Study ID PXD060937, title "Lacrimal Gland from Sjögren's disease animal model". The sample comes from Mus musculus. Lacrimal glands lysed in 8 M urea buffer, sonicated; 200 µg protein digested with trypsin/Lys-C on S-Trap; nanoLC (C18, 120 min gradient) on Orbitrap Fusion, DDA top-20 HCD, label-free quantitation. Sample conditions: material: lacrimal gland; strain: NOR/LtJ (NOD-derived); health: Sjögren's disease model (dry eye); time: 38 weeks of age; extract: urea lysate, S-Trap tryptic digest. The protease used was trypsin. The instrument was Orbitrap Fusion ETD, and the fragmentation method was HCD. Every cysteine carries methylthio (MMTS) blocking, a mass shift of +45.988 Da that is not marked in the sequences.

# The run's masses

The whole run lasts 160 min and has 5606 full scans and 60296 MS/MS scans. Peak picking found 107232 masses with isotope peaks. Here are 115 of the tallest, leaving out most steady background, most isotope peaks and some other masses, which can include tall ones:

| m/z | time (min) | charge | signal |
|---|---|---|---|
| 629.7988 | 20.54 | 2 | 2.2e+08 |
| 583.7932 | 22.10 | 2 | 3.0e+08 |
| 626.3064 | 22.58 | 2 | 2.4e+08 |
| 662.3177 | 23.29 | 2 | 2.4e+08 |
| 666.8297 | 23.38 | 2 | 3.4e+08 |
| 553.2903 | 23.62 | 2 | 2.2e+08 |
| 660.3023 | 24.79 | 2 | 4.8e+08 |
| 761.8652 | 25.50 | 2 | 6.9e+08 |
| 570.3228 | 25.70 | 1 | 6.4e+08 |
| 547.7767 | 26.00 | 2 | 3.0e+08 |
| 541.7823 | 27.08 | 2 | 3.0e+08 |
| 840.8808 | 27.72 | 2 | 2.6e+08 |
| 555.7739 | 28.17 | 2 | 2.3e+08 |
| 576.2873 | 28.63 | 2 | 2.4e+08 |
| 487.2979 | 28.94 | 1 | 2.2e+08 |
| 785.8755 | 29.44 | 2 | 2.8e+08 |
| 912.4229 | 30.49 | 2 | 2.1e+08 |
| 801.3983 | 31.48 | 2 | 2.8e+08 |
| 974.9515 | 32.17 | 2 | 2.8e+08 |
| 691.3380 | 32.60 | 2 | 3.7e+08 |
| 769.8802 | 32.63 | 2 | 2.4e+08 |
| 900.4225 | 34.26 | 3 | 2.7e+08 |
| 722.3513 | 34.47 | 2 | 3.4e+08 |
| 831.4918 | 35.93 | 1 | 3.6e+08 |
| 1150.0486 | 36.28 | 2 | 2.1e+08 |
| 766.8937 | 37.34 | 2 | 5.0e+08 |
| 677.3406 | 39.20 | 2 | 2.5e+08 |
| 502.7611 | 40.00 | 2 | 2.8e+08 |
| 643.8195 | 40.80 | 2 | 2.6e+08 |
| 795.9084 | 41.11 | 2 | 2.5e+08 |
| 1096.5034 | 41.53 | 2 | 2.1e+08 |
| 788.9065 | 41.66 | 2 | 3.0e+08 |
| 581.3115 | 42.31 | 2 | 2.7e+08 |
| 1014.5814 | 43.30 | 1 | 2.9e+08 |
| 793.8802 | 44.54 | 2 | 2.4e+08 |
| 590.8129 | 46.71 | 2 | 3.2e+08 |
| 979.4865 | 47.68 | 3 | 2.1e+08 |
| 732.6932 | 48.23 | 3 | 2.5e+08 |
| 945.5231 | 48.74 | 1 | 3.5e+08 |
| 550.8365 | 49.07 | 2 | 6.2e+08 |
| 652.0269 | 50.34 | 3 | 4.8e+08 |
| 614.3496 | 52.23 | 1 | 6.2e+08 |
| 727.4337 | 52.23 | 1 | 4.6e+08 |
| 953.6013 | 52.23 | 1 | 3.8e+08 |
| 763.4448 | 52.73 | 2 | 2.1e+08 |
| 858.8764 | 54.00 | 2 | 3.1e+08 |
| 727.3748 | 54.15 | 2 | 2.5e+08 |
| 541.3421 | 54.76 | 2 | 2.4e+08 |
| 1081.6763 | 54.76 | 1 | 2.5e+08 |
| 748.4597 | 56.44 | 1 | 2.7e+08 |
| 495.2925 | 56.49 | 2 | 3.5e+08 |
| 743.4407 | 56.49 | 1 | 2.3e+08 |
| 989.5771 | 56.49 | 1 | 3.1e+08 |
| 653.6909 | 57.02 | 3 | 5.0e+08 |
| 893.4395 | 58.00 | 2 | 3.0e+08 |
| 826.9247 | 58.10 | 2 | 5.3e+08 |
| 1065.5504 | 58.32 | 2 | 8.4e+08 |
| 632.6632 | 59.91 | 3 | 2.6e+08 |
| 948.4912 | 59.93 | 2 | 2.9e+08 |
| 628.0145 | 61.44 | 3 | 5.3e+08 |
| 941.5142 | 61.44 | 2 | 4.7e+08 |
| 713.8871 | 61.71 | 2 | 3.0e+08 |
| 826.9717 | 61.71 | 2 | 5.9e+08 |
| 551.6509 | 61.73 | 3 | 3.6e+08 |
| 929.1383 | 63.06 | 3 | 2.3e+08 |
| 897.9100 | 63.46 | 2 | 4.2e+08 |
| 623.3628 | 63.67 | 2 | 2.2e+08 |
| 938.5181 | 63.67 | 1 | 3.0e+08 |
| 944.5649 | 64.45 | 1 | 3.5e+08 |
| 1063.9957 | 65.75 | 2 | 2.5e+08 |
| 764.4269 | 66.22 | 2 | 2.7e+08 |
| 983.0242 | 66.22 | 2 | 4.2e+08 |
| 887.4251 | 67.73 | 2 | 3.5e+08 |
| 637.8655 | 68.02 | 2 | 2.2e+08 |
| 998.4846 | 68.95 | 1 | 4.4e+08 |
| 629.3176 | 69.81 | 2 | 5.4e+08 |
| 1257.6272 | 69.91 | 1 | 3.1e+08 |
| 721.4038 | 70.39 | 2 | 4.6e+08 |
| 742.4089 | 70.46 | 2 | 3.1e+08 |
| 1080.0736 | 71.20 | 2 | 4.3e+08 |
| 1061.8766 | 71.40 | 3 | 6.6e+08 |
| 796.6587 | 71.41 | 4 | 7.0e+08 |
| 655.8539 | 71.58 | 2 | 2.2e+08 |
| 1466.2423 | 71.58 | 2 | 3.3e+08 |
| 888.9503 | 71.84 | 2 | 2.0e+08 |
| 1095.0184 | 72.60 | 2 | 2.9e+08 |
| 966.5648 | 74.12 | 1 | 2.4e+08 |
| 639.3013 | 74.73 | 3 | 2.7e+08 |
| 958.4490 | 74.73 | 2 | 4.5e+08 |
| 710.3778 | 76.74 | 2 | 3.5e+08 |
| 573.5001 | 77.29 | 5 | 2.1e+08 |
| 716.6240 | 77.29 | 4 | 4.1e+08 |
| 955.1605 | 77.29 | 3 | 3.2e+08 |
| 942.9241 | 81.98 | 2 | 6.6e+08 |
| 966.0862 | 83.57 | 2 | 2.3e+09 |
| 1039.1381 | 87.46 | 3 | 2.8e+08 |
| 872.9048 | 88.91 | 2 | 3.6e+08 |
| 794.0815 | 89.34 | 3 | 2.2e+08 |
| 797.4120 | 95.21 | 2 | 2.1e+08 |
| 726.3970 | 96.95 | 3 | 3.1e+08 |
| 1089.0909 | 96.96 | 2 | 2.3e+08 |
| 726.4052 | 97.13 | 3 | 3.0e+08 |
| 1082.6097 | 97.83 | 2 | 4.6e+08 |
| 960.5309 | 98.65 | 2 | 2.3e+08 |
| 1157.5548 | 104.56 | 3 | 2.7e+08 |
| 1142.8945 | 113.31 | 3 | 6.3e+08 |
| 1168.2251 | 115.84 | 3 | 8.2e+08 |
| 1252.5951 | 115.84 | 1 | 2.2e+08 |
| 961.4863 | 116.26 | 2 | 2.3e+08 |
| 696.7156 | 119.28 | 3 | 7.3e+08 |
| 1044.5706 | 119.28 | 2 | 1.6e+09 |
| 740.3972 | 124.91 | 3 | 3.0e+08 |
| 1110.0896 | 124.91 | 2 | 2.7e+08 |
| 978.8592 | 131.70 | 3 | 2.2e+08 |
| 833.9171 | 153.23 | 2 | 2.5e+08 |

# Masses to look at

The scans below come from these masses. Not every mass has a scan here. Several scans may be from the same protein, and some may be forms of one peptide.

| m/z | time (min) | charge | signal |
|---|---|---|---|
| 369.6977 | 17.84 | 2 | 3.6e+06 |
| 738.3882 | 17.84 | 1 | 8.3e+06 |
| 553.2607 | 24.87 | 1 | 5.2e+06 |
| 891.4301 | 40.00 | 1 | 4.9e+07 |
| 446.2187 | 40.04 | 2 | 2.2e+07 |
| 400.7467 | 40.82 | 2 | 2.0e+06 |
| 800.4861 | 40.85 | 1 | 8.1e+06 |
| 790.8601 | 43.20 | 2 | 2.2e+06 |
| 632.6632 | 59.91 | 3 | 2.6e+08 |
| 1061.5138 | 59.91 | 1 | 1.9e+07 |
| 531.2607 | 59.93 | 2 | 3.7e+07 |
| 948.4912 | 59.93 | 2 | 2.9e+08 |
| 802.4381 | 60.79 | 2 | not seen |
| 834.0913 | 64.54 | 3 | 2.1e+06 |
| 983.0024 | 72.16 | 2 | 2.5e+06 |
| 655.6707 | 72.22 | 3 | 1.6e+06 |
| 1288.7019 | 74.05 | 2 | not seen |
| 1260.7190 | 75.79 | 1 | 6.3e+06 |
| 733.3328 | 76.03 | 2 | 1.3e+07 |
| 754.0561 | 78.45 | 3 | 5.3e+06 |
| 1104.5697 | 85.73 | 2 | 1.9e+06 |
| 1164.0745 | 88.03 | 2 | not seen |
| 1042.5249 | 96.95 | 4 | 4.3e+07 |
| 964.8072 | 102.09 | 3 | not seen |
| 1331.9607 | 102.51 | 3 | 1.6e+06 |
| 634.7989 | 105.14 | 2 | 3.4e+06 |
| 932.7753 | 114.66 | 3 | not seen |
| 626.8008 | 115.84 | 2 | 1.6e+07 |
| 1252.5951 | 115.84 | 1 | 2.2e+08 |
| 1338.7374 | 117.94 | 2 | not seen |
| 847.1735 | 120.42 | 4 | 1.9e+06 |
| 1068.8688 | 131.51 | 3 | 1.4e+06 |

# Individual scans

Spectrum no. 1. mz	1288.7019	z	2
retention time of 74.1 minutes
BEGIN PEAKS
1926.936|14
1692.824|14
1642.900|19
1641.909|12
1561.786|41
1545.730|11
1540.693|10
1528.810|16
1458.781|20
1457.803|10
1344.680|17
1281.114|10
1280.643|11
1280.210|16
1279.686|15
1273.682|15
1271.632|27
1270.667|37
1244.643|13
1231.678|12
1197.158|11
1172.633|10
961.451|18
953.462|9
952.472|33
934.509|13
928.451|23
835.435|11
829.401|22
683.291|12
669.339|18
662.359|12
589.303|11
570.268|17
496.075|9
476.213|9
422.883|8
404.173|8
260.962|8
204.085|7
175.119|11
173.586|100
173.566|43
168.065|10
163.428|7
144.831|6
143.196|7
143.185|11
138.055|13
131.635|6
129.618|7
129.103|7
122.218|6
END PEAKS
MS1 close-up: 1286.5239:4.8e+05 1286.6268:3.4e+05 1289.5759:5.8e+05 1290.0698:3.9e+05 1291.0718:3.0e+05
Peptide: LALSPDTHVLALATGTNIHLFNTR as its M+1 isotope
ID confidence: 0.90
Not ruled out: none
Labelled peaks: y15 iso1 at 1642.900 | y12 at 1344.680 | y14 at 1528.810 | precursor-NH3^2+ at 1279.686 | y11 at 1273.682 | b9 at 934.509 | y23^2+ at 1231.678 | y15 at 1641.909 | b8 at 835.435 | y1 at 175.119 | y10 at 1172.633 | y13 at 1457.803

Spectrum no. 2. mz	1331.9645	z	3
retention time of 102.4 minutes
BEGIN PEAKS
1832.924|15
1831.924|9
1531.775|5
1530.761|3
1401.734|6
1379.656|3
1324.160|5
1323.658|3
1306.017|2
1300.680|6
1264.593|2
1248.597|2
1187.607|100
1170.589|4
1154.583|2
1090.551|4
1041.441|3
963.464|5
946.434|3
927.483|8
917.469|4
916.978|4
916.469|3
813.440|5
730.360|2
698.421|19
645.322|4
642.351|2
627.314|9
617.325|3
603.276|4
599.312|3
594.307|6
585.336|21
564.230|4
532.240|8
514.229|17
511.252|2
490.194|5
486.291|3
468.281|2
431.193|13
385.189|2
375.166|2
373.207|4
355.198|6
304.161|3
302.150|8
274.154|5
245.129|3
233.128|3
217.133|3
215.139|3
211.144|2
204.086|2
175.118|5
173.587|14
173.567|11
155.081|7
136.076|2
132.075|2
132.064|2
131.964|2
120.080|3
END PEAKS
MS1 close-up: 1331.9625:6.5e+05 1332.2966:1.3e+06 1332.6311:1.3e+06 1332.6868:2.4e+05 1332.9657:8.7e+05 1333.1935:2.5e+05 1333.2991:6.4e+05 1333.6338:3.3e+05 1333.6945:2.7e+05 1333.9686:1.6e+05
Peptide: TLSAISSSTDPTSYDGFGPFMPGFETIPYNDLPALER
ID confidence: 0.90
Not ruled out: none
Labelled peaks: y10 at 1187.607 | y5 at 585.336 | y6 at 698.421 | y16 iso1 at 1832.924 | internal PGFE at 431.193 | y16 at 1831.924 | internal PGFET at 532.240 | y8 at 927.483 | internal FGP at 302.150 | internal GP at 155.081 | b4-H2O at 355.198 | y12 at 1401.734 | y10^2+ at 594.307 | y11 at 1300.680 | y1 at 175.118 | internal PYND at 490.194 | b10 at 963.464 | y13 iso1 at 1531.775 | y7 at 813.440 | b4 at 373.207 | internal PGFETI at 645.322 | y16^2+ iso1 at 916.978 | y10-NH3 at 1170.589 | y9 at 1090.551 | internal PYNDL at 603.276 | internal PTSYD at 564.230 | internal PF-CO at 217.133 | b2 at 215.139 | b5 at 486.291 | y16^2+ at 916.469 | y2 at 304.161 | imm(F) at 120.080 | y13 at 1530.761 | internal PF at 245.129 | b5-H2O at 468.281 | imm(Y) at 136.076 | internal PYN at 375.166 | b7-H2O at 642.351 | internal IP at 211.144 | b13 at 1248.597

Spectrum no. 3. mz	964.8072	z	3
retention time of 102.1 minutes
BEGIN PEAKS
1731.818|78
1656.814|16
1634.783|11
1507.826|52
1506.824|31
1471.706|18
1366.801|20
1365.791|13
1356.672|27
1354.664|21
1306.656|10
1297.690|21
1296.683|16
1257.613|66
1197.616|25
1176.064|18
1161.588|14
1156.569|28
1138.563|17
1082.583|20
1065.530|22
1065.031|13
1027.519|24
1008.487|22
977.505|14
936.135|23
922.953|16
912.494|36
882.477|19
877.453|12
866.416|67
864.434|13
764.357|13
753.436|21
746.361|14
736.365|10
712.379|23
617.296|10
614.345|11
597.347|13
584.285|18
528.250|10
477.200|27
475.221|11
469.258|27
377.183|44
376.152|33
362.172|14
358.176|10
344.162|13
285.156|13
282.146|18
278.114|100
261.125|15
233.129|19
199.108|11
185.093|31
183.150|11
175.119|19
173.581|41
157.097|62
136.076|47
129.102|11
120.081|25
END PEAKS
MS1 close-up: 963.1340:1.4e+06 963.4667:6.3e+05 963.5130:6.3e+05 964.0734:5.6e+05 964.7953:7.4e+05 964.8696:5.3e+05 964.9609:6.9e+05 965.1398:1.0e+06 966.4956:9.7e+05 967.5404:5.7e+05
Peptide: SPPYTAFLGNLPYDVTEDSIKDFFR
ID confidence: 0.99
Not ruled out: none
Labelled peaks: y14 at 1731.818 | y14^2+ at 866.416 | y10 at 1257.613 | a2 at 157.097 | imm(Y) at 136.076 | y7 at 912.494 | internal PYD at 376.152 | b2 at 185.093 | y9 at 1156.569 | y11 at 1356.672 | y3 at 469.258 | imm(F) at 120.081 | y8 at 1027.519 | y5 at 712.379 | y17^2+ at 1008.487 | y18^2+ iso1 at 1065.530 | y23^2+ at 1354.664 | internal PY-CO at 233.129 | y1 at 175.119 | b3 at 282.146 | y12 at 1471.706 | y4 at 584.285 | y19^2+ at 1138.563 | y15^2+ at 922.953 | internal PY at 261.125 | b7-H2O at 746.361 | internal PYT at 362.172 | b11 at 1161.588 | b7 at 764.357 | y18^2+ at 1065.031 | internal LGN at 285.156 | internal PYT-H2O at 344.162 | b8 at 877.453 | y13 at 1634.783 | internal PYDV at 475.221 | b6 at 617.296 | y12^2+ at 736.365 | internal PPY at 358.176 | b5-H2O at 528.250

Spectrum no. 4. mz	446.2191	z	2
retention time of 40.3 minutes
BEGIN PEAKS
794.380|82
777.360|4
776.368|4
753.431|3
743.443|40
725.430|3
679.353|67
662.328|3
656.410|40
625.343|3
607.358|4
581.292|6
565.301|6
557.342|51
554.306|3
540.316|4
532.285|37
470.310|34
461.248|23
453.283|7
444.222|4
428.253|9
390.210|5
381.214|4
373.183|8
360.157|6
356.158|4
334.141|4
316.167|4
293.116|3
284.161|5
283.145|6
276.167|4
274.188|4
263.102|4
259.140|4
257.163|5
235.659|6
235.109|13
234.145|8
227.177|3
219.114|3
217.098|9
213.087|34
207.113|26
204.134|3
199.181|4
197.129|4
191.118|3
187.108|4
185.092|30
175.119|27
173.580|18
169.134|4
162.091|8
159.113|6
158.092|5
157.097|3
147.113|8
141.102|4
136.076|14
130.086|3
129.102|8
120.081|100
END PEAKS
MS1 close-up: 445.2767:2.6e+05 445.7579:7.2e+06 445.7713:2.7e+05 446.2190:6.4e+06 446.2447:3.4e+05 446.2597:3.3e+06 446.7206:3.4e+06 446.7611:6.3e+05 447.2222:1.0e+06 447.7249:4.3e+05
Peptide: PDFAANTR
ID confidence: 0.99
Not ruled out: none
Labelled peaks: imm(F) at 120.081 | y7 at 794.380 | y6 at 679.353 | y5 at 532.285 | b2 at 213.087 | a2 at 185.092 | y1 at 175.119 | y4 at 461.248 | internal DF-CO at 235.109 | y3-NH3 at 373.183 | b3 at 360.157 | y1-NH3 at 158.092 | y3 at 390.210 | y7-NH3 at 777.360 | internal DFA at 334.141 | y2-NH3 at 259.140 | y7-H2O at 776.368 | internal DF at 263.102 | y4-NH3 at 444.222 | y2 at 276.167 | internal FA at 219.114 | y6-NH3 at 662.328 | internal FA-CO at 191.118

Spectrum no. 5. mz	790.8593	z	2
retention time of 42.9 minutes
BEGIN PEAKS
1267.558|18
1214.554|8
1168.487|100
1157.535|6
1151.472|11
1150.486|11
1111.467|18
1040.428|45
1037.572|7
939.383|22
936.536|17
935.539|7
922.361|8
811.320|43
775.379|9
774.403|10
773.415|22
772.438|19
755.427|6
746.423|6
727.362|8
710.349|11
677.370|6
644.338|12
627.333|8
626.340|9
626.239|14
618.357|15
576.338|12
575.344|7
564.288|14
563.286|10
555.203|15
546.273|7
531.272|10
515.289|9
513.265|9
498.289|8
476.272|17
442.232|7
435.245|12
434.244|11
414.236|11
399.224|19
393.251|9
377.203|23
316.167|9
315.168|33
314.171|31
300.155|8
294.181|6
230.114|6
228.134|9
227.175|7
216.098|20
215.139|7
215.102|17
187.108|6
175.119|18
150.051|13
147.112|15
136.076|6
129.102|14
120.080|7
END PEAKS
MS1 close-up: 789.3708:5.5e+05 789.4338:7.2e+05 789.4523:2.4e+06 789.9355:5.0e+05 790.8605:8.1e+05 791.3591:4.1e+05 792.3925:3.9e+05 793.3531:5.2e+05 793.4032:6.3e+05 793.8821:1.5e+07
Peptide: VDVVGATQGQAGSCSR
ID confidence: 0.99
Not ruled out: none
Labelled peaks: y12 at 1168.487 | y10 at 1040.428 | y8 at 811.320 | b3 at 314.171 | y9 at 939.383 | internal AGS at 216.098 | y1 at 175.119 | y11 at 1111.467 | y13 at 1267.558 | b2 at 215.102 | y5 at 555.203 | y6 at 626.239 | y12-H2O at 1150.486 | y12-NH3 at 1151.472 | internal VGA at 228.134 | y9-NH3 at 922.361 | internal TQ at 230.114 | a2 at 187.108

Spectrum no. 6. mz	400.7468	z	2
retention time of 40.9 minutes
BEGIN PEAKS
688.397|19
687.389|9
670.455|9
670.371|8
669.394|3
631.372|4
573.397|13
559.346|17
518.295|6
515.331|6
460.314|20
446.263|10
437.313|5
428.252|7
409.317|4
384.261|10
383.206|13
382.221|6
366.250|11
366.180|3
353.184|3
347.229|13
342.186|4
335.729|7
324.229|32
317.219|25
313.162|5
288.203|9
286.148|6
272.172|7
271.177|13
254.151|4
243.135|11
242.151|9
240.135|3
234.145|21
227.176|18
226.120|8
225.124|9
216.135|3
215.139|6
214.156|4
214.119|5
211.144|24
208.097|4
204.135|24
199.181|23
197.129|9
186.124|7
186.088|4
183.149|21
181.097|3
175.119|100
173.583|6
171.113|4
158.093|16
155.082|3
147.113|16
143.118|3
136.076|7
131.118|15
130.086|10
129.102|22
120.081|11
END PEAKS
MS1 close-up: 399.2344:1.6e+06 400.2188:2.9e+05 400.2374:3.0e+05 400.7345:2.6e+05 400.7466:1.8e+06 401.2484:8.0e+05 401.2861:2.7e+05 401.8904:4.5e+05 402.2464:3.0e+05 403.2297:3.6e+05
Peptide: LQIELGK
ID confidence: 0.90
Not ruled out: none
Labelled peaks: y3 at 317.219 | y2 at 204.135 | y1-H2O at 129.102 | y5 at 559.346 | y1 at 147.113 | y1-NH3 at 130.086 | y4 at 446.263 | b2 at 242.151 | b2-NH3 at 225.124 | y2-H2O at 186.124 | y4-H2O at 428.252 | a2 at 214.156 | y6-H2O at 669.394

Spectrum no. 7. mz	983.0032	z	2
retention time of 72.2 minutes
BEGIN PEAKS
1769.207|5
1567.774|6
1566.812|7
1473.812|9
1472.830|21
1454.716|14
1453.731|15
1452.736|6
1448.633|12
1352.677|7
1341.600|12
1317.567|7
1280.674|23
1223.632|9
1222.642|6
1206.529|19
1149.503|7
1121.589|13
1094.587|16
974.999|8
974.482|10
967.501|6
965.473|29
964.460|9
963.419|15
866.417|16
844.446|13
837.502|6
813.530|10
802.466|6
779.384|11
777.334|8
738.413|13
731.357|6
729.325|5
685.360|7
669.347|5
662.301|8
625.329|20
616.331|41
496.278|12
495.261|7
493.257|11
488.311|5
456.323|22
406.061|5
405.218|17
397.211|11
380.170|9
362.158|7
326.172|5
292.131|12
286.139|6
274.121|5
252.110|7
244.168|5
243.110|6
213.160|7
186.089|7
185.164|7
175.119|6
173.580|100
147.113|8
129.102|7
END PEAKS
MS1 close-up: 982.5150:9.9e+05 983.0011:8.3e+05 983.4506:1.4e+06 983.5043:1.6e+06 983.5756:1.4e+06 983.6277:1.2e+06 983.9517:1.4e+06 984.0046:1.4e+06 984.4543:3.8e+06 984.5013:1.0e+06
Peptide: ETLQNVWIHLDGPGVMR
ID confidence: 0.90
Not ruled out: none
Labelled peaks: y6 at 616.331 | y11 at 1280.674 | y10 at 1094.587 | b9 at 1121.589 | y8 at 844.446 | b6 at 685.360 | b8-NH3 at 967.501 | y7 at 731.357 | y1 at 175.119 | b3-H2O at 326.172

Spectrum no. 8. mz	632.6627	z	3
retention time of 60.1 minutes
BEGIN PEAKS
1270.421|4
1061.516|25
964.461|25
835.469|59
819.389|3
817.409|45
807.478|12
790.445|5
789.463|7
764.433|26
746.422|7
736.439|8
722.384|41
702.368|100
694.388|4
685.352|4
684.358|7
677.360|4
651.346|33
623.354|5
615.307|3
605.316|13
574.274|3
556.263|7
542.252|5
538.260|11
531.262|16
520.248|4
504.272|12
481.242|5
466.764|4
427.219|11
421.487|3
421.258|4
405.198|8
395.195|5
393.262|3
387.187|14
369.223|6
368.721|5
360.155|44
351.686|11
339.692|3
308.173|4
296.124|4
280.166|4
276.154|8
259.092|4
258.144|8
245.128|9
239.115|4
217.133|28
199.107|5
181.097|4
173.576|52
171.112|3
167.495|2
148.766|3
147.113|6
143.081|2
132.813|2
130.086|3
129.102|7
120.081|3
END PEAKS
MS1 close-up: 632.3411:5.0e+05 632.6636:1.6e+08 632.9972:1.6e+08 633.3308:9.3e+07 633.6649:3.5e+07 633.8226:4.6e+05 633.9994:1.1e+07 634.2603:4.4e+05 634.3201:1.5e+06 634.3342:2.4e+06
Peptide: IGLHTELAPFDPTVEEK
ID confidence: 0.99
Not ruled out: none
Labelled peaks: y6 at 702.368 | b8 at 835.469 | internal PFD at 360.155 | b6 at 651.346 | internal PF-CO at 217.133 | b7 at 764.433 | y9 at 1061.516 | y8 at 964.461 | y9^2+ at 531.262 | y3-H2O at 387.187 | y5 at 605.316 | a8 at 807.478 | y4 at 504.272 | internal PTVE at 427.219 | y6^2+ at 351.686 | internal PF at 245.128 | a7 at 736.439 | y3 at 405.198 | y2 at 276.154 | y2-H2O at 258.144 | internal PTVEE at 556.263 | b7-H2O at 746.422 | y6-H2O at 684.358 | y1-H2O at 129.102 | y1 at 147.113 | a6 at 623.354 | internal PT at 199.107 | internal LHTE at 481.242 | internal PT-H2O at 181.097 | internal HT at 239.115 | b4 at 421.258 | internal GLH at 308.173 | b9^2+ at 466.764 | internal EE at 259.092 | y1-NH3 at 130.086 | a4 at 393.262 | b2 at 171.112 | imm(F) at 120.081

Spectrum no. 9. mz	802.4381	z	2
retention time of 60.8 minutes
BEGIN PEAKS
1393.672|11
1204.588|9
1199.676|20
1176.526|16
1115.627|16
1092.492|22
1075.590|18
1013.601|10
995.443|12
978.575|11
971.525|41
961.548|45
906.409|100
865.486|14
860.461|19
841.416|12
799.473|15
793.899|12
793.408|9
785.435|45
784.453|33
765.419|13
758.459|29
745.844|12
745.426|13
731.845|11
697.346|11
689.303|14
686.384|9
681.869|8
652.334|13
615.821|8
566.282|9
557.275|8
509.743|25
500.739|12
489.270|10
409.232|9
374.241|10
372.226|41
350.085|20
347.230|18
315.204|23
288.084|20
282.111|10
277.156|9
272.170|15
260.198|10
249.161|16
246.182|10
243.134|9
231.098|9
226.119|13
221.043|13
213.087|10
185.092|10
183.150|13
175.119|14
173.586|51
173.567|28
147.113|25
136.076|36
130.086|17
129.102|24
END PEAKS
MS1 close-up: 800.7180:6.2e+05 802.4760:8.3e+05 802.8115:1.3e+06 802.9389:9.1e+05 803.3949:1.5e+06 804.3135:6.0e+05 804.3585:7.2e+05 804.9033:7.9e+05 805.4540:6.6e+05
Peptide: LYQGETLLNSLPQK
ID confidence: 0.99
Not ruled out: none
Labelled peaks: y3 at 372.226 | imm(Y) at 136.076 | y1 at 147.113 | y1-H2O at 129.102 | y11 at 1199.676 | y1-NH3 at 130.086 | a2 at 249.161 | y7 at 799.473 | y9 at 1013.601 | b2 at 277.156 | y6 at 686.384

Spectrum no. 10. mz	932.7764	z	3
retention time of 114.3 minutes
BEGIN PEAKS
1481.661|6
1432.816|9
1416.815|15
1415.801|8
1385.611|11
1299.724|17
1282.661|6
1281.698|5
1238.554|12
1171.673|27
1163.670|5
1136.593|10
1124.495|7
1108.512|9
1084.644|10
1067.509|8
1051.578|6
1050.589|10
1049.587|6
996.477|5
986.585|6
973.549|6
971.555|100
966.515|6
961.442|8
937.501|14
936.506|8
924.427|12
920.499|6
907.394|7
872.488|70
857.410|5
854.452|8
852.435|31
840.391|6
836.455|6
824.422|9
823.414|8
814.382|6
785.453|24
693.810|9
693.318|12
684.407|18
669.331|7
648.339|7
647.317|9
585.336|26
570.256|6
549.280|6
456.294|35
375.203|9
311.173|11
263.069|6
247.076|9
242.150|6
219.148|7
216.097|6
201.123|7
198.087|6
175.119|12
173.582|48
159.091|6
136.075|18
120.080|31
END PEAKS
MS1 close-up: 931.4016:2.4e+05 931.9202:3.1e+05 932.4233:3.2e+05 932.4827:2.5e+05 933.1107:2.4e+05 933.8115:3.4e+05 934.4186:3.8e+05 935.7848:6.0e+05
Peptide: not identified

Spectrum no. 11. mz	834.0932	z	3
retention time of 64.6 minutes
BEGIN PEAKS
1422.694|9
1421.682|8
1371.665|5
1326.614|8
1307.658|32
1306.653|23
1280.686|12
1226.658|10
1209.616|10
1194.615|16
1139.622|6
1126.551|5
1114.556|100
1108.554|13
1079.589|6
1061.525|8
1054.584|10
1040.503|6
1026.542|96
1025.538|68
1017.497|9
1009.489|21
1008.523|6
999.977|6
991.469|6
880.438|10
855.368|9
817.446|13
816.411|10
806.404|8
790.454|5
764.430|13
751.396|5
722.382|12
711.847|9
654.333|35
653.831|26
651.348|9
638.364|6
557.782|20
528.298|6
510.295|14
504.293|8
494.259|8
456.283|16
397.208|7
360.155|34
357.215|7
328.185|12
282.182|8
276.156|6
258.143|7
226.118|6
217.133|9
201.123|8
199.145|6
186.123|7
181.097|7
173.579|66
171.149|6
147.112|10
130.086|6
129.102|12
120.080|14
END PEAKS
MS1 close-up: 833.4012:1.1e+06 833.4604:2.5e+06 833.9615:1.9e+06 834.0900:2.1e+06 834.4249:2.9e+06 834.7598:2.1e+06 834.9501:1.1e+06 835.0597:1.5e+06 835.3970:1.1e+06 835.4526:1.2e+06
Relative to scan 8, the neutral mass is about 604.29 Da heavier. Shared peaks include scan 8's b6, b7, y1 and y2. Moved by the same mass, divided by the ion's charge: scan 8's y3 to 1009.489 (y8 here), y4 to 1108.554 (y9 here), y5 to 1209.616 (y10 here), y6 to 1306.653 (y11 here), y6^2+ to 653.831 (y11^2+ here).
Peptide: IGLHTELAPFDPTVEEKEAFEK
ID confidence: 0.99
Not ruled out: none
Labelled peaks: y11^2+ iso1 at 654.333 | internal PFD at 360.155 | y11 iso1 at 1307.658 | y11^2+ at 653.831 | y11 at 1306.653 | y8 at 1009.489 | b11 at 1194.615 | imm(F) at 120.080 | y9 at 1108.554 | b7 at 764.430 | b8-H2O at 817.446 | y1-H2O at 129.102 | y1 at 147.112 | y7 at 880.438 | y10 at 1209.616 | b6 at 651.348 | y12 iso1 at 1422.694 | y12 at 1421.682 | internal LAP at 282.182 | y4 at 494.259 | b5-H2O at 504.293 | y2-H2O at 258.143 | y1-NH3 at 130.086 | y2 at 276.156 | y18^2+ at 1040.503 | b10 at 1079.589 | y8-H2O at 991.469 | y6 at 751.396

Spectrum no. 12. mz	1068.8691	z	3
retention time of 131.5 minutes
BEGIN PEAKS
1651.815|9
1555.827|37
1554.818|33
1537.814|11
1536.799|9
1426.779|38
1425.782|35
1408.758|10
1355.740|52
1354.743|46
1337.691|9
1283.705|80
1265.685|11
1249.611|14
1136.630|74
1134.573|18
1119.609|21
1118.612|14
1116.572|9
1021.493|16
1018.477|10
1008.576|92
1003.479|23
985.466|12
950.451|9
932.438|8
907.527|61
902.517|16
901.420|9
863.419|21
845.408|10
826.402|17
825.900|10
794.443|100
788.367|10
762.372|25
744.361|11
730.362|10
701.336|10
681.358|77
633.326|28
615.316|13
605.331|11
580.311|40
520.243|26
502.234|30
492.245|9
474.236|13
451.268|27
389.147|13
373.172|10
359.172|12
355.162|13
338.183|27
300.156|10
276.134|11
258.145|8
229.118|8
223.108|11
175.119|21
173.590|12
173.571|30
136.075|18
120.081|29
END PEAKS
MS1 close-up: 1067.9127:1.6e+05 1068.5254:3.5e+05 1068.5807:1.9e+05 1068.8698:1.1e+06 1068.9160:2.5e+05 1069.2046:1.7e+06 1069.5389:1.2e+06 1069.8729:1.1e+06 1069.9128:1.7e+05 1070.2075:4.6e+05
Peptide: N(deam)GLSFIETSALDSTNVEAAFQTILTEIYR
ID confidence: 0.98
Not ruled out: none
Labelled peaks: y6 at 794.443 | y8 at 1008.576 | y10 at 1283.705 | y5 at 681.358 | y9 at 1136.630 | y7 at 907.527 | y11 iso1 at 1355.740 | y11 at 1354.743 | y4 at 580.311 | y12 iso1 at 1426.779 | y13 iso1 at 1555.827 | y12 at 1425.782 | y13 at 1554.818 | b5-H2O at 502.234 | imm(F) at 120.081 | b6 at 633.326 | y2 at 338.183 | y3 at 451.268 | b5 at 520.243 | b7 at 762.372 | b10-H2O at 1003.479 | b8 at 863.419 | y1 at 175.119 | y9-NH3 at 1119.609 | b11 at 1134.573 | imm(Y) at 136.075 | b10 at 1021.493 | b12 at 1249.611 | b4-H2O at 355.162 | b6-H2O at 615.316 | y10-H2O at 1265.685 | a6 at 605.331 | internal FQ at 276.134 | b7-H2O at 744.361 | y13-H2O iso1 at 1537.814 | b8-H2O at 845.408 | b4 at 373.172 | internal ALD at 300.156 | y12-NH3 at 1408.758 | b9 at 950.451 | b11-H2O at 1116.572 | a5 at 492.245 | y13-H2O at 1536.799 | b9-H2O at 932.438 | a3 at 258.145 | internal LD at 229.118

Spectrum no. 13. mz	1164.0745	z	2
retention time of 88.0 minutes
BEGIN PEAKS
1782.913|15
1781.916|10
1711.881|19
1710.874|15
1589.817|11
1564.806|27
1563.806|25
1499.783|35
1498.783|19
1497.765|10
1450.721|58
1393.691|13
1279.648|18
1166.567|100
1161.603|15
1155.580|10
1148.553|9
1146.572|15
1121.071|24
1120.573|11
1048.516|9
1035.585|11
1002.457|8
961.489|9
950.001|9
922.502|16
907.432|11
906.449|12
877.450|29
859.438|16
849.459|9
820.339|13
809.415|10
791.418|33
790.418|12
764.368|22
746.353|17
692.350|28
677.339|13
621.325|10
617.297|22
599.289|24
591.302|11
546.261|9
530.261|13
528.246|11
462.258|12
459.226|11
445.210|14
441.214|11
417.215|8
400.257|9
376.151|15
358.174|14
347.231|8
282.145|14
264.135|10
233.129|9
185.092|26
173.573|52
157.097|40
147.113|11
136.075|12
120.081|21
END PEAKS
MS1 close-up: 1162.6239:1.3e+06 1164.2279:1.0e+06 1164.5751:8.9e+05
Compared with scan 3, this peptide measures about 565.27 Da lighter. Recurring here: that scan's b2, b3, b6, b7, b8 and b11. Shifted by that mass: scan 3's y5 to 147.113 (y1 here), y7 to 347.231 (y3 here), y8 to 462.258 (y4 here), y9 to 591.302 (y5 here), y10 to 692.350 (y6 here).
Peptide: SPPYTAFLGNLPYDVTEDSIK
ID confidence: 0.99
Not ruled out: none
Labelled peaks: y10 at 1166.567 | y13 at 1450.721 | a2 at 157.097 | y7 at 791.418 | b8 at 877.450 | y6 at 692.350 | y14 iso1 at 1564.806 | b2 at 185.092 | y14 at 1563.806 | b6-H2O at 599.289 | y20^2+ iso1 at 1121.071 | b7 at 764.368 | b6 at 617.297 | imm(F) at 120.081 | y15 iso1 at 1711.881 | y11 at 1279.648 | b7-H2O at 746.353 | b8-H2O at 859.438 | b11 at 1161.603 | internal PYD at 376.151 | y15 at 1710.874 | y16 iso1 at 1782.913 | b4 at 445.210 | b3 at 282.145 | internal PPYTA at 530.261 | y12 at 1393.691 | y4 at 462.258 | y8 at 906.449 | imm(Y) at 136.075 | y5 at 591.302 | y1 at 147.113 | internal PPYT at 459.226 | y20^2+ at 1120.573 | b5-H2O at 528.246 | b3-H2O at 264.135 | y16 at 1781.916 | precursor-NH3^2+ at 1155.580 | b10 at 1048.516 | y10-H2O at 1148.553 | a8 at 849.459 | b5 at 546.261 | y3 at 347.231 | a4 at 417.215

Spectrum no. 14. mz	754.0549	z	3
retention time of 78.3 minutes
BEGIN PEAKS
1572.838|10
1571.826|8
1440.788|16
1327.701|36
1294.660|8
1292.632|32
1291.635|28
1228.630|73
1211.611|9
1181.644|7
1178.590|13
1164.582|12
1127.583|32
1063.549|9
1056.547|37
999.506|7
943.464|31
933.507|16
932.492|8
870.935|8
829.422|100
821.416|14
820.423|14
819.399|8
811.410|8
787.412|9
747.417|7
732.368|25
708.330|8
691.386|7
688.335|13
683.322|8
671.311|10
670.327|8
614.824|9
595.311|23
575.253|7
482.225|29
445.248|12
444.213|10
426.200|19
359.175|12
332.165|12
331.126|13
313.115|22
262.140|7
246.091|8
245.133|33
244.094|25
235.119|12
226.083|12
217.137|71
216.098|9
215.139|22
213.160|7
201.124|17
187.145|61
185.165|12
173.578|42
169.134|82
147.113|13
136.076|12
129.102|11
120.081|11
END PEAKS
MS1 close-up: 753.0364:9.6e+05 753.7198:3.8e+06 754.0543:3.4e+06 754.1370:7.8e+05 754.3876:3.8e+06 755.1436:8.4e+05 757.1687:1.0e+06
Peptide: no peptide assigned
Some peaks fit a peptide that may have been co-isolated: LMNESLMLVTALNPHIGYDK, charge 3, m/z 753.72; its peaks: y1 at 147.113 | b2 at 245.133 | y2 at 262.140 | b3 at 359.175 | y4 at 482.225 | b5 at 575.253 | y5 at 595.311 | b6 at 688.335 | y6 at 732.368 | y7 at 829.422 | y8 at 943.464 | y9 at 1056.547 | y10 at 1127.583 | y11 at 1228.630 | y12 at 1327.701 | y13 at 1440.788 | y14 at 1571.826

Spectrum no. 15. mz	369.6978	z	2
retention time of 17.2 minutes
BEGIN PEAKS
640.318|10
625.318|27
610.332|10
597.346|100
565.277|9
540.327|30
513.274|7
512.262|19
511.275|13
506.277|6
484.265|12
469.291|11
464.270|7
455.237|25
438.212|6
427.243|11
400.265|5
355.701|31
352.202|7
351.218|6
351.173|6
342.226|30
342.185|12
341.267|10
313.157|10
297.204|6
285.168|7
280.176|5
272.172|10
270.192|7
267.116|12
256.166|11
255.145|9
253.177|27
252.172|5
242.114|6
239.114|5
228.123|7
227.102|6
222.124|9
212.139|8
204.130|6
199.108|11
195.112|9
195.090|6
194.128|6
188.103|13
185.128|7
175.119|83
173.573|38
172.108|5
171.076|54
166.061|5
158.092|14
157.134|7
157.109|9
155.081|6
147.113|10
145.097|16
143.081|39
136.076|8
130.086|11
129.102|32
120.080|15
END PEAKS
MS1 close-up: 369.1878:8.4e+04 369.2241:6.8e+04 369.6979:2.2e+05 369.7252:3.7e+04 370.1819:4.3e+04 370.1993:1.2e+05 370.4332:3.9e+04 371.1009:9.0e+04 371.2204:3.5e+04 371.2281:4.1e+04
Peptide: QPPGSPR
ID confidence: 0.90
Not ruled out: none
Labelled peaks: y1 at 175.119 | y1-NH3 at 158.092 | y6 at 610.332 | y2 at 272.172 | y1-H2O at 157.109 | y2-NH3 at 255.145 | y5 at 513.274

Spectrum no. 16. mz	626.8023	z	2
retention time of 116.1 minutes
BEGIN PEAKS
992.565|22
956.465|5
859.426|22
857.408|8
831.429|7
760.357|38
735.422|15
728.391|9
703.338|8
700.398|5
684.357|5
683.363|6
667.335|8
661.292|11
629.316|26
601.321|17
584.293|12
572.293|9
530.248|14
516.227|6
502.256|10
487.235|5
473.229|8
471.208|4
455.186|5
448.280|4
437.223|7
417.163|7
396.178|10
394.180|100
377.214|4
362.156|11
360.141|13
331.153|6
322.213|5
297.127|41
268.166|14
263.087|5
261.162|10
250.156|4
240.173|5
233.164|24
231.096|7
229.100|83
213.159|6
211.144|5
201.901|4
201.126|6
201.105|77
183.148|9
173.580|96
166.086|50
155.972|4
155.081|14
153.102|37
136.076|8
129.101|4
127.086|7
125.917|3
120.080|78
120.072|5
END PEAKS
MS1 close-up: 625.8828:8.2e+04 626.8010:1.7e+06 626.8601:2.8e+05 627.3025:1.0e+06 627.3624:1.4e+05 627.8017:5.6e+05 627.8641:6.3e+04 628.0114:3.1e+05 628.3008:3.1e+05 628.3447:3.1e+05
Peptide: GPLCLVMVPMF
ID confidence: 0.99
Not ruled out: none
Labelled peaks: y3 at 394.180 | internal PM at 229.100 | imm(F) at 120.080 | internal PM-CO at 201.105 | y1 at 166.086 | y2 at 297.127 | b7 at 760.357 | b6 at 629.316 | b8 at 859.426 | a6 at 601.321 | b3 at 268.166 | b5 at 530.248 | b2 at 155.081 | internal PLC at 360.141 | internal CLV at 362.156 | a5 at 502.256 | internal PL-CO at 183.148 | internal PLCLV at 572.293 | internal PLCL at 473.229 | internal PLCLVM at 703.338 | a8 at 831.429 | a2 at 127.086 | b4 at 417.163 | internal LV at 213.159 | internal LC at 263.087 | internal PL at 211.144 | a3 at 240.173 | b3-H2O at 250.156

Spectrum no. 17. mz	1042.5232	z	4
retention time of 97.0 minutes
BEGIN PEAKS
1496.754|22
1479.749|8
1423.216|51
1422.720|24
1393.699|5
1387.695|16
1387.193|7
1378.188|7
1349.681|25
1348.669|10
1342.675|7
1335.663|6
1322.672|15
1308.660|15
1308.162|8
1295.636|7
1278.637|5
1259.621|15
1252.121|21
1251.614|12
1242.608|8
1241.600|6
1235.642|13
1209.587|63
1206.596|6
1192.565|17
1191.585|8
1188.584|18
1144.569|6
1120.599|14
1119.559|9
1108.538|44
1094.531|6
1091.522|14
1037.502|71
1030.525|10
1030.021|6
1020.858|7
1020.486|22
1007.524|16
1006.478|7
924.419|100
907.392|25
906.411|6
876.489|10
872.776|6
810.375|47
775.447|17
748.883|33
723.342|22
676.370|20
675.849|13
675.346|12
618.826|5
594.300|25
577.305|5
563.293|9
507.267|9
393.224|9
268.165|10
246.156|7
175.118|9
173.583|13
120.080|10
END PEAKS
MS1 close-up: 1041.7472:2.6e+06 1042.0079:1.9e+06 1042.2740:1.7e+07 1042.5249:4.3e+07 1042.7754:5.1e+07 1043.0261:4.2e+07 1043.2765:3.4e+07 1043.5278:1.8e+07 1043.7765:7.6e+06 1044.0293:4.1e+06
Peptide: AALPSHVVTMLDNFPTNLHPMSQLSAAITALNSESNFAR as its M+1 isotope
ID confidence: 0.90
Not ruled out: none
Labelled peaks: y8 at 924.419 | y9 at 1037.502 | y11 at 1209.587 | b27^2+ iso1 at 1423.216 | y7 at 810.375 | y10 at 1108.538 | b14^2+ at 748.883 | y5 at 594.300 | b13 at 1349.681 | y8-NH3 at 907.392 | b27^2+ at 1422.720 | y6 at 723.342 | b14 at 1496.754 | y9-NH3 at 1020.486 | b23^2+ iso1 at 1252.121 | b7 at 676.370 | b8 at 775.447 | y11-NH3 at 1192.565 | b26^2+ iso1 at 1387.695 | b10 at 1007.524 | y12 at 1322.672 | b24^2+ iso1 at 1308.660 | y10-NH3 at 1091.522 | b11 at 1120.599 | b12 at 1235.642 | b13^2+ iso1 at 675.849 | b13^2+ at 675.346 | b23^2+ at 1251.614 | b9 at 876.489 | b19^2+ iso1 at 1030.525 | imm(F) at 120.080 | b32^3+ at 1119.559 | y4 at 507.267 | internal PTNLH at 563.293 | y1 at 175.118 | y3 at 393.224 | b23-H2O^2+ at 1242.608 | b14-NH3 at 1479.749 | b24^2+ at 1308.162 | b34^3+ at 1191.585 | b26-H2O^2+ at 1378.188 | b25-H2O^2+ at 1342.675 | y2 at 246.156 | b26^2+ at 1387.193 | y8-H2O at 906.411 | b19^2+ at 1030.021 | y25^2+ at 1335.663 | y13 at 1393.699 | b6 at 577.305 | y24-NH3^2+ at 1278.637

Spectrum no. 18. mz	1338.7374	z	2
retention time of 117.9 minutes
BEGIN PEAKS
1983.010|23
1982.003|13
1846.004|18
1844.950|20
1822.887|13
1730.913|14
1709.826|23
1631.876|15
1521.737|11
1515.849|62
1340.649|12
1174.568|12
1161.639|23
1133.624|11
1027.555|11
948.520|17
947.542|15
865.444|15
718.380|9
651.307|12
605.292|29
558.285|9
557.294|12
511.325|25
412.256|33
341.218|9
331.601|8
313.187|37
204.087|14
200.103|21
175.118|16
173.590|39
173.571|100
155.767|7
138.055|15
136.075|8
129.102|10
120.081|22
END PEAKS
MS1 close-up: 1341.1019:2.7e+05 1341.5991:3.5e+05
Peptide: AQLVVIAHDVDPIELVVFLPALCR
ID confidence: 0.99
Not ruled out: none
Labelled peaks: y13 at 1515.849 | b3 at 313.187 | b4 at 412.256 | y5 at 605.292 | b5 at 511.325 | b11 at 1161.639 | y17 iso1 at 1983.010 | imm(F) at 120.081 | b2 at 200.103 | y16 at 1844.950 | y1 at 175.118 | y7 at 865.444 | b9 at 947.542 | y17 at 1982.003 | internal QLV at 341.218 | y6 at 718.380

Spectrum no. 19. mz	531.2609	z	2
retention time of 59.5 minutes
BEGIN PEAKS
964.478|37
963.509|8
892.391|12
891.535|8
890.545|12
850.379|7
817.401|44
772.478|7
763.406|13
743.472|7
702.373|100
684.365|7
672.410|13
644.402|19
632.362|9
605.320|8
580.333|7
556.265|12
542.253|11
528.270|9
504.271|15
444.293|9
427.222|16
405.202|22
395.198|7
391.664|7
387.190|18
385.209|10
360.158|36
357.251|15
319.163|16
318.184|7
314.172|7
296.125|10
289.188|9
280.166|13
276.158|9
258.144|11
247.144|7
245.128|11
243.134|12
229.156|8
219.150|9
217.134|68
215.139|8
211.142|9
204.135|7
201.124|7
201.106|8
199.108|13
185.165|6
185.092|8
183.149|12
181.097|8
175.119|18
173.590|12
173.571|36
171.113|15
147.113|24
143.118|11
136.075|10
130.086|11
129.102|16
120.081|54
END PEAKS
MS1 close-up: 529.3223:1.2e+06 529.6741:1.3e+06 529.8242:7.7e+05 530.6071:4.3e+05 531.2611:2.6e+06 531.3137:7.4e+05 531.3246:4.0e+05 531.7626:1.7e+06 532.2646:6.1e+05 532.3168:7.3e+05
Compared with scan 8, this peptide measures about 834.46 Da lighter. The two peak together, so the shorter may have broken off the longer in the ion source. The peaks in common include scan 8's y1, y2, y3, y4, y5, y6 and y8.
Peptide: PFDPTVEEK
ID confidence: 0.99
Not ruled out: none
Labelled peaks: y6 at 702.373 | a2 at 217.134 | imm(F) at 120.081 | y7 at 817.401 | y8 at 964.478 | b3 at 360.158 | y1 at 147.113 | y3 at 405.202 | y3-H2O at 387.190 | y1-H2O at 129.102 | internal PTVE at 427.222 | internal PT-CO at 171.113 | y4 at 504.271 | internal PT at 199.108 | internal PTVEE at 556.265 | b2 at 245.128 | y2-H2O at 258.144 | y1-NH3 at 130.086 | y2 at 276.158 | internal PT-H2O at 181.097 | y5 at 605.320 | internal TV at 201.124 | y6-H2O at 684.365

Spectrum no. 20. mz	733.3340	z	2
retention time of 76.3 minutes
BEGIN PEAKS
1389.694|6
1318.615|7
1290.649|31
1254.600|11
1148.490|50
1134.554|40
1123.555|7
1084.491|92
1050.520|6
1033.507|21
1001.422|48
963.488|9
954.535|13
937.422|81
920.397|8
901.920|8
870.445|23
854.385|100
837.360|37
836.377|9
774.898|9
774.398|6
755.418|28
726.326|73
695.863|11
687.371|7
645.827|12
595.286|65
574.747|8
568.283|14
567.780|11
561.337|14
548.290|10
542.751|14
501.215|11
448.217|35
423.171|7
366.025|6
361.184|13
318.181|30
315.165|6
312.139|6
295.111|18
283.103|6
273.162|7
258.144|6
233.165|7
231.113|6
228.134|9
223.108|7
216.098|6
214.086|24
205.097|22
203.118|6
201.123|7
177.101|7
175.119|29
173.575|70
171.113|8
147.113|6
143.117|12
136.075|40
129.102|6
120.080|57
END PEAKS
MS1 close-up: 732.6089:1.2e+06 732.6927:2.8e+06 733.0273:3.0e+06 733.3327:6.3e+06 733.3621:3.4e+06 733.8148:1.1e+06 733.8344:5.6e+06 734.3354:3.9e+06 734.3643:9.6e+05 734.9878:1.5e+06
Peptide: FGIFM(ox)QMFSGER
ID confidence: 0.99
Not ruled out: none
Labelled peaks: y7 at 854.385 | y9-CH4SO at 1084.491 | y8-CH4SO at 937.422 | y6 at 726.326 | y5 at 595.286 | imm(F) at 120.080 | y9 at 1148.490 | y8 at 1001.422 | y7-NH3 at 837.360 | y4 at 448.217 | b3 at 318.181 | y1 at 175.119 | b2 at 205.097 | internal FM(ox) at 295.111 | y9-CH4SO^2+ at 542.751 | y3 at 361.184 | internal GI-CO at 143.117 | y8^2+ at 501.215 | y11-CH4SO at 1254.600 | b5-CH4SO at 548.290 | y7-H2O at 836.377 | internal GI at 171.113 | y9^2+ at 574.747 | internal FM(ox)Q at 423.171 | a2 at 177.101

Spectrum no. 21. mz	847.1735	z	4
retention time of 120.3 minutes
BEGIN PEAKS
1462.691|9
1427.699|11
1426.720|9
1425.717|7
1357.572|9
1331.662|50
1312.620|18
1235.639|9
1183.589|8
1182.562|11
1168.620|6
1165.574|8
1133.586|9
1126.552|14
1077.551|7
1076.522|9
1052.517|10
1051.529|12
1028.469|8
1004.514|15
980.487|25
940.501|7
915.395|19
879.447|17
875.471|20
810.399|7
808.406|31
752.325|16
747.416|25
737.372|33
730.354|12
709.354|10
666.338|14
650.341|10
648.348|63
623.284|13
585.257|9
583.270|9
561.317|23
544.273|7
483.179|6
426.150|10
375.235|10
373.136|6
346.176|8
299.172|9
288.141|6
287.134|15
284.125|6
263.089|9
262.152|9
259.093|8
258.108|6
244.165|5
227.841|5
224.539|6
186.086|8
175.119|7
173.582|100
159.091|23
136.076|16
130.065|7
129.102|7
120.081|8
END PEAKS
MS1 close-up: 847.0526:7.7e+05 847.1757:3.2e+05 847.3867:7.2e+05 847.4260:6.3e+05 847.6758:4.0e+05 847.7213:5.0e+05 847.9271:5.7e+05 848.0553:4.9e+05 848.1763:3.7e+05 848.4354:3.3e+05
Peptide: GGEEPLPEGLFWLLVTGQMPTEEQVSWLSR
ID confidence: 0.99
Not ruled out: none
Labelled peaks: y5 at 648.348 | y11 at 1331.662 | y6 at 747.416 | imm(W) at 159.091 | y4 at 561.317 | y7 at 875.471 | b12 at 1312.620 | y8 at 1004.514 | internal TGQ at 287.134 | y11^2+ at 666.338 | b11 at 1126.552 | internal PEGLFW at 730.354 | y3 at 375.235 | b6 at 583.270 | y2 at 262.152 | y12 at 1462.691 | b13 iso1 at 1426.720 | imm(F) at 120.081 | b13 at 1425.717 | y1 at 175.119 | b4 at 373.136 | internal PEG at 284.125
Another precursor seems to contribute: LCYVALDFEQEMATAASSSSLEK, charge 3, m/z 847.05; its peaks: b2 at 263.089 | b3 at 426.150 | y6 at 650.341 | y7 at 737.372 | y8 at 808.406 | y9 at 879.447 | y10 at 980.487 | y11 at 1051.529 | y12 at 1182.562

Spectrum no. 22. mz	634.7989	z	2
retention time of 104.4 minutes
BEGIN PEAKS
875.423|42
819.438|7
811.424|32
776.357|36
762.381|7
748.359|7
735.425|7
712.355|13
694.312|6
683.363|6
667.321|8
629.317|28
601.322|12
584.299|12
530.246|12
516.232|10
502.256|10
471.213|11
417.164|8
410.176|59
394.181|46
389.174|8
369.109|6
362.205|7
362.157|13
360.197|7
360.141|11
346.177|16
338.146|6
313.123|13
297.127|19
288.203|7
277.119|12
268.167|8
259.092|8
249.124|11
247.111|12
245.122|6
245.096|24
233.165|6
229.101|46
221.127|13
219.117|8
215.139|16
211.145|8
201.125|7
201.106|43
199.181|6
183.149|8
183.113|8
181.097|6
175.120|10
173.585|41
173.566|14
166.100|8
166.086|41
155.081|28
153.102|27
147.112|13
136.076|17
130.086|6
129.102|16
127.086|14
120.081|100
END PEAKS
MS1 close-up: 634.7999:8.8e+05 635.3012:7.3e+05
Relative to scan 16, the neutral mass is about 15.99 Da heavier. The peaks in common include that scan's b2, b3, b4, b5, b6, y1, y2 and y3. Shifted by that mass: scan 16's b7 to 776.357, b8 to 875.423.
Peptide: GPLCLVM(ox)VPMF
ID confidence: 0.99
Not ruled out: none
Labelled peaks: imm(F) at 120.081 | y3 at 394.181 | b8 at 875.423 | y1 at 166.086 | b7 at 776.357 | b8-CH4SO at 811.424 | b6 at 629.317 | b2 at 155.081 | y2 at 297.127 | a2 at 127.086 | b7-CH4SO at 712.355 | internal CLV at 362.157 | a6 at 601.322 | b5 at 530.246 | internal PLC at 360.141 | a5 at 502.256 | b3 at 268.167 | b4 at 417.164 | internal LVM(ox) at 360.197 | a7 at 748.359

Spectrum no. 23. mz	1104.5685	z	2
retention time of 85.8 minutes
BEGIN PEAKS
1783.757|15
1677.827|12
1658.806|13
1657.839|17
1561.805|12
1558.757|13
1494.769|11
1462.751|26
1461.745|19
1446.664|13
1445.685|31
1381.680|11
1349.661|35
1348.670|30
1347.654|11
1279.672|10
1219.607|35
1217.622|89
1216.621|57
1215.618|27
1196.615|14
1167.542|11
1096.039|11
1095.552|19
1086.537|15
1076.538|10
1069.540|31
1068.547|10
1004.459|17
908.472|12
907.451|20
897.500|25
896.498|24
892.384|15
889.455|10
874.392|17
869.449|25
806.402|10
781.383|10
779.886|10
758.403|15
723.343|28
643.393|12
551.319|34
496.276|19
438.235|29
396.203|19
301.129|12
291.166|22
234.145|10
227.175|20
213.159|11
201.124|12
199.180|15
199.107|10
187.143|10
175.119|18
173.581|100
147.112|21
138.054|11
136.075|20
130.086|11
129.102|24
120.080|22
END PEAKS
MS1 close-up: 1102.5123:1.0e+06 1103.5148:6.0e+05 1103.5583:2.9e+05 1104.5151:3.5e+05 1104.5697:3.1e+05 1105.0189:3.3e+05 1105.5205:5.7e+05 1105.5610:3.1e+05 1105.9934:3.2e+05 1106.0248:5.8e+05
Peptide: ILEDMRPVDNFDLVLFGSK
ID confidence: 0.99
Not ruled out: none
Labelled peaks: y5 at 551.319 | b12 at 1445.685 | b9 at 1069.540 | y4 at 438.235 | b12^2+ at 723.343 | y15^2+ at 869.449 | y1-H2O at 129.102 | imm(F) at 120.080 | y3 at 291.166 | y1 at 147.112 | b2 at 227.175 | precursor-H2O^2+ at 1095.552 | b14 at 1657.839 | a2 at 199.180 | b13 at 1558.757 | y1-NH3 at 130.086 | precursor-NH3^2+ at 1096.039 | b13^2+ at 779.886 | y2 at 234.145

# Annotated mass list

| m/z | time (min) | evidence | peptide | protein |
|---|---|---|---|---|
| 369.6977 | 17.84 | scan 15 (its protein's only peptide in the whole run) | QPPGSPR | Uncharacterized protein (Q3UUQ4) (rests on one peptide) |
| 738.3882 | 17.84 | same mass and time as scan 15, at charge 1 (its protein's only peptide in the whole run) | QPPGSPR | Uncharacterized protein (Q3UUQ4) (rests on one peptide) |
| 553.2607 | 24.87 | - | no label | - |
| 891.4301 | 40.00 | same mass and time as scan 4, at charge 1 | PDFAANTR | Lacrein (Q66VB7) |
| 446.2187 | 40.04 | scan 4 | PDFAANTR | Lacrein (Q66VB7) |
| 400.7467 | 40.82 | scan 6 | LQIELGK | - |
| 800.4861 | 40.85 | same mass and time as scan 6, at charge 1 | LQIELGK | - |
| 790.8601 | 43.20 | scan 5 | VDVVGATQGQAGSCSR | Eif4b |
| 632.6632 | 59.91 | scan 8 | IGLHTELAPFDPTVEEK | Scgb2b2 |
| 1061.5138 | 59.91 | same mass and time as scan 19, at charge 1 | PFDPTVEEK | Scgb2b2 |
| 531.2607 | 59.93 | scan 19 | PFDPTVEEK | Scgb2b2 |
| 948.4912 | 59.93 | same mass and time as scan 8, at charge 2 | IGLHTELAPFDPTVEEK | Scgb2b2 |
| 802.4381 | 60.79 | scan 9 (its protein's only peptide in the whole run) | LYQGETLLNSLPQK | Cd2 (rests on one peptide) |
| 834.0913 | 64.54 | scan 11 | IGLHTELAPFDPTVEEKEAFEK | Scgb2b2 |
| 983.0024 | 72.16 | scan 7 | ETLQNVWIHLDGPGVMR | F13a1 |
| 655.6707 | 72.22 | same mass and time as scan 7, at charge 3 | ETLQNVWIHLDGPGVMR | F13a1 |
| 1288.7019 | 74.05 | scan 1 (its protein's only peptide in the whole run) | LALSPDTHVLALATGTNIHLFNTR as its M+1 isotope | Tbl2 (rests on one peptide) |
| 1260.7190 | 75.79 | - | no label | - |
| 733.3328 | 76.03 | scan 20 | FGIFM(ox)QMFSGER | Lacrein (Q66VB7) |
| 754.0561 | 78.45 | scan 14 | no label | - |
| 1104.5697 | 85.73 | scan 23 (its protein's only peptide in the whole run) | ILEDMRPVDNFDLVLFGSK | Itih1 (rests on one peptide) |
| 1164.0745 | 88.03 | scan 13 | SPPYTAFLGNLPYDVTEDSIK | Eif4b |
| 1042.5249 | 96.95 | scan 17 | AALPSHVVTMLDNFPTNLHPMSQLSAAITALNSESNFAR as its M+1 isotope | Cs |
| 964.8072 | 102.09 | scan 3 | SPPYTAFLGNLPYDVTEDSIKDFFR | Eif4b |
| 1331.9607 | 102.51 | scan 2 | TLSAISSSTDPTSYDGFGPFMPGFETIPYNDLPALER | Oat |
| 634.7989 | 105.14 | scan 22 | GPLCLVM(ox)VPMF | Lacrein (Q66VB7) |
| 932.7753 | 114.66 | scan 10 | no label | - |
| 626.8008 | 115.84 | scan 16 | GPLCLVMVPMF | Lacrein (Q66VB7) |
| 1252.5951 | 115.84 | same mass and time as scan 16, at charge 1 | GPLCLVMVPMF | Lacrein (Q66VB7) |
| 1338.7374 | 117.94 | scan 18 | AQLVVIAHDVDPIELVVFLPALCR | Rpl7a |
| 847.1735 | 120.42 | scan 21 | GGEEPLPEGLFWLLVTGQMPTEEQVSWLSR | Cs |
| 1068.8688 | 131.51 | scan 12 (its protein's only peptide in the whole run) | N(deam)GLSFIETSALDSTNVEAAFQTILTEIYR | Rab11a (rests on one peptide) |

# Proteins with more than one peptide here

- Scans 3, 5 and 13: 3 peptides of Eukaryotic translation initiation factor 4B (Eif4b, Q8BGD9). These scans cover residues 93-117 and 530-545 of its 611 residues.
- Scans 4, 16, 20 and 22: 3 peptides of Lacrein (Gm1553, Q66VB7). These scans cover residues 51-58, 67-78 and 84-94 of its 94 residues.
- Scans 8, 11 and 19: 3 peptides of Secretoglobin family 2B member 2 (Scgb2b2, Q6UGQ3). These scans cover residues 40-61 of its 114 residues.
- Scans 17 and 21: 2 peptides of Citrate synthase, mitochondrial (Cs, Q9CZU6). These scans cover residues 110-139 and 145-183 of its 464 residues.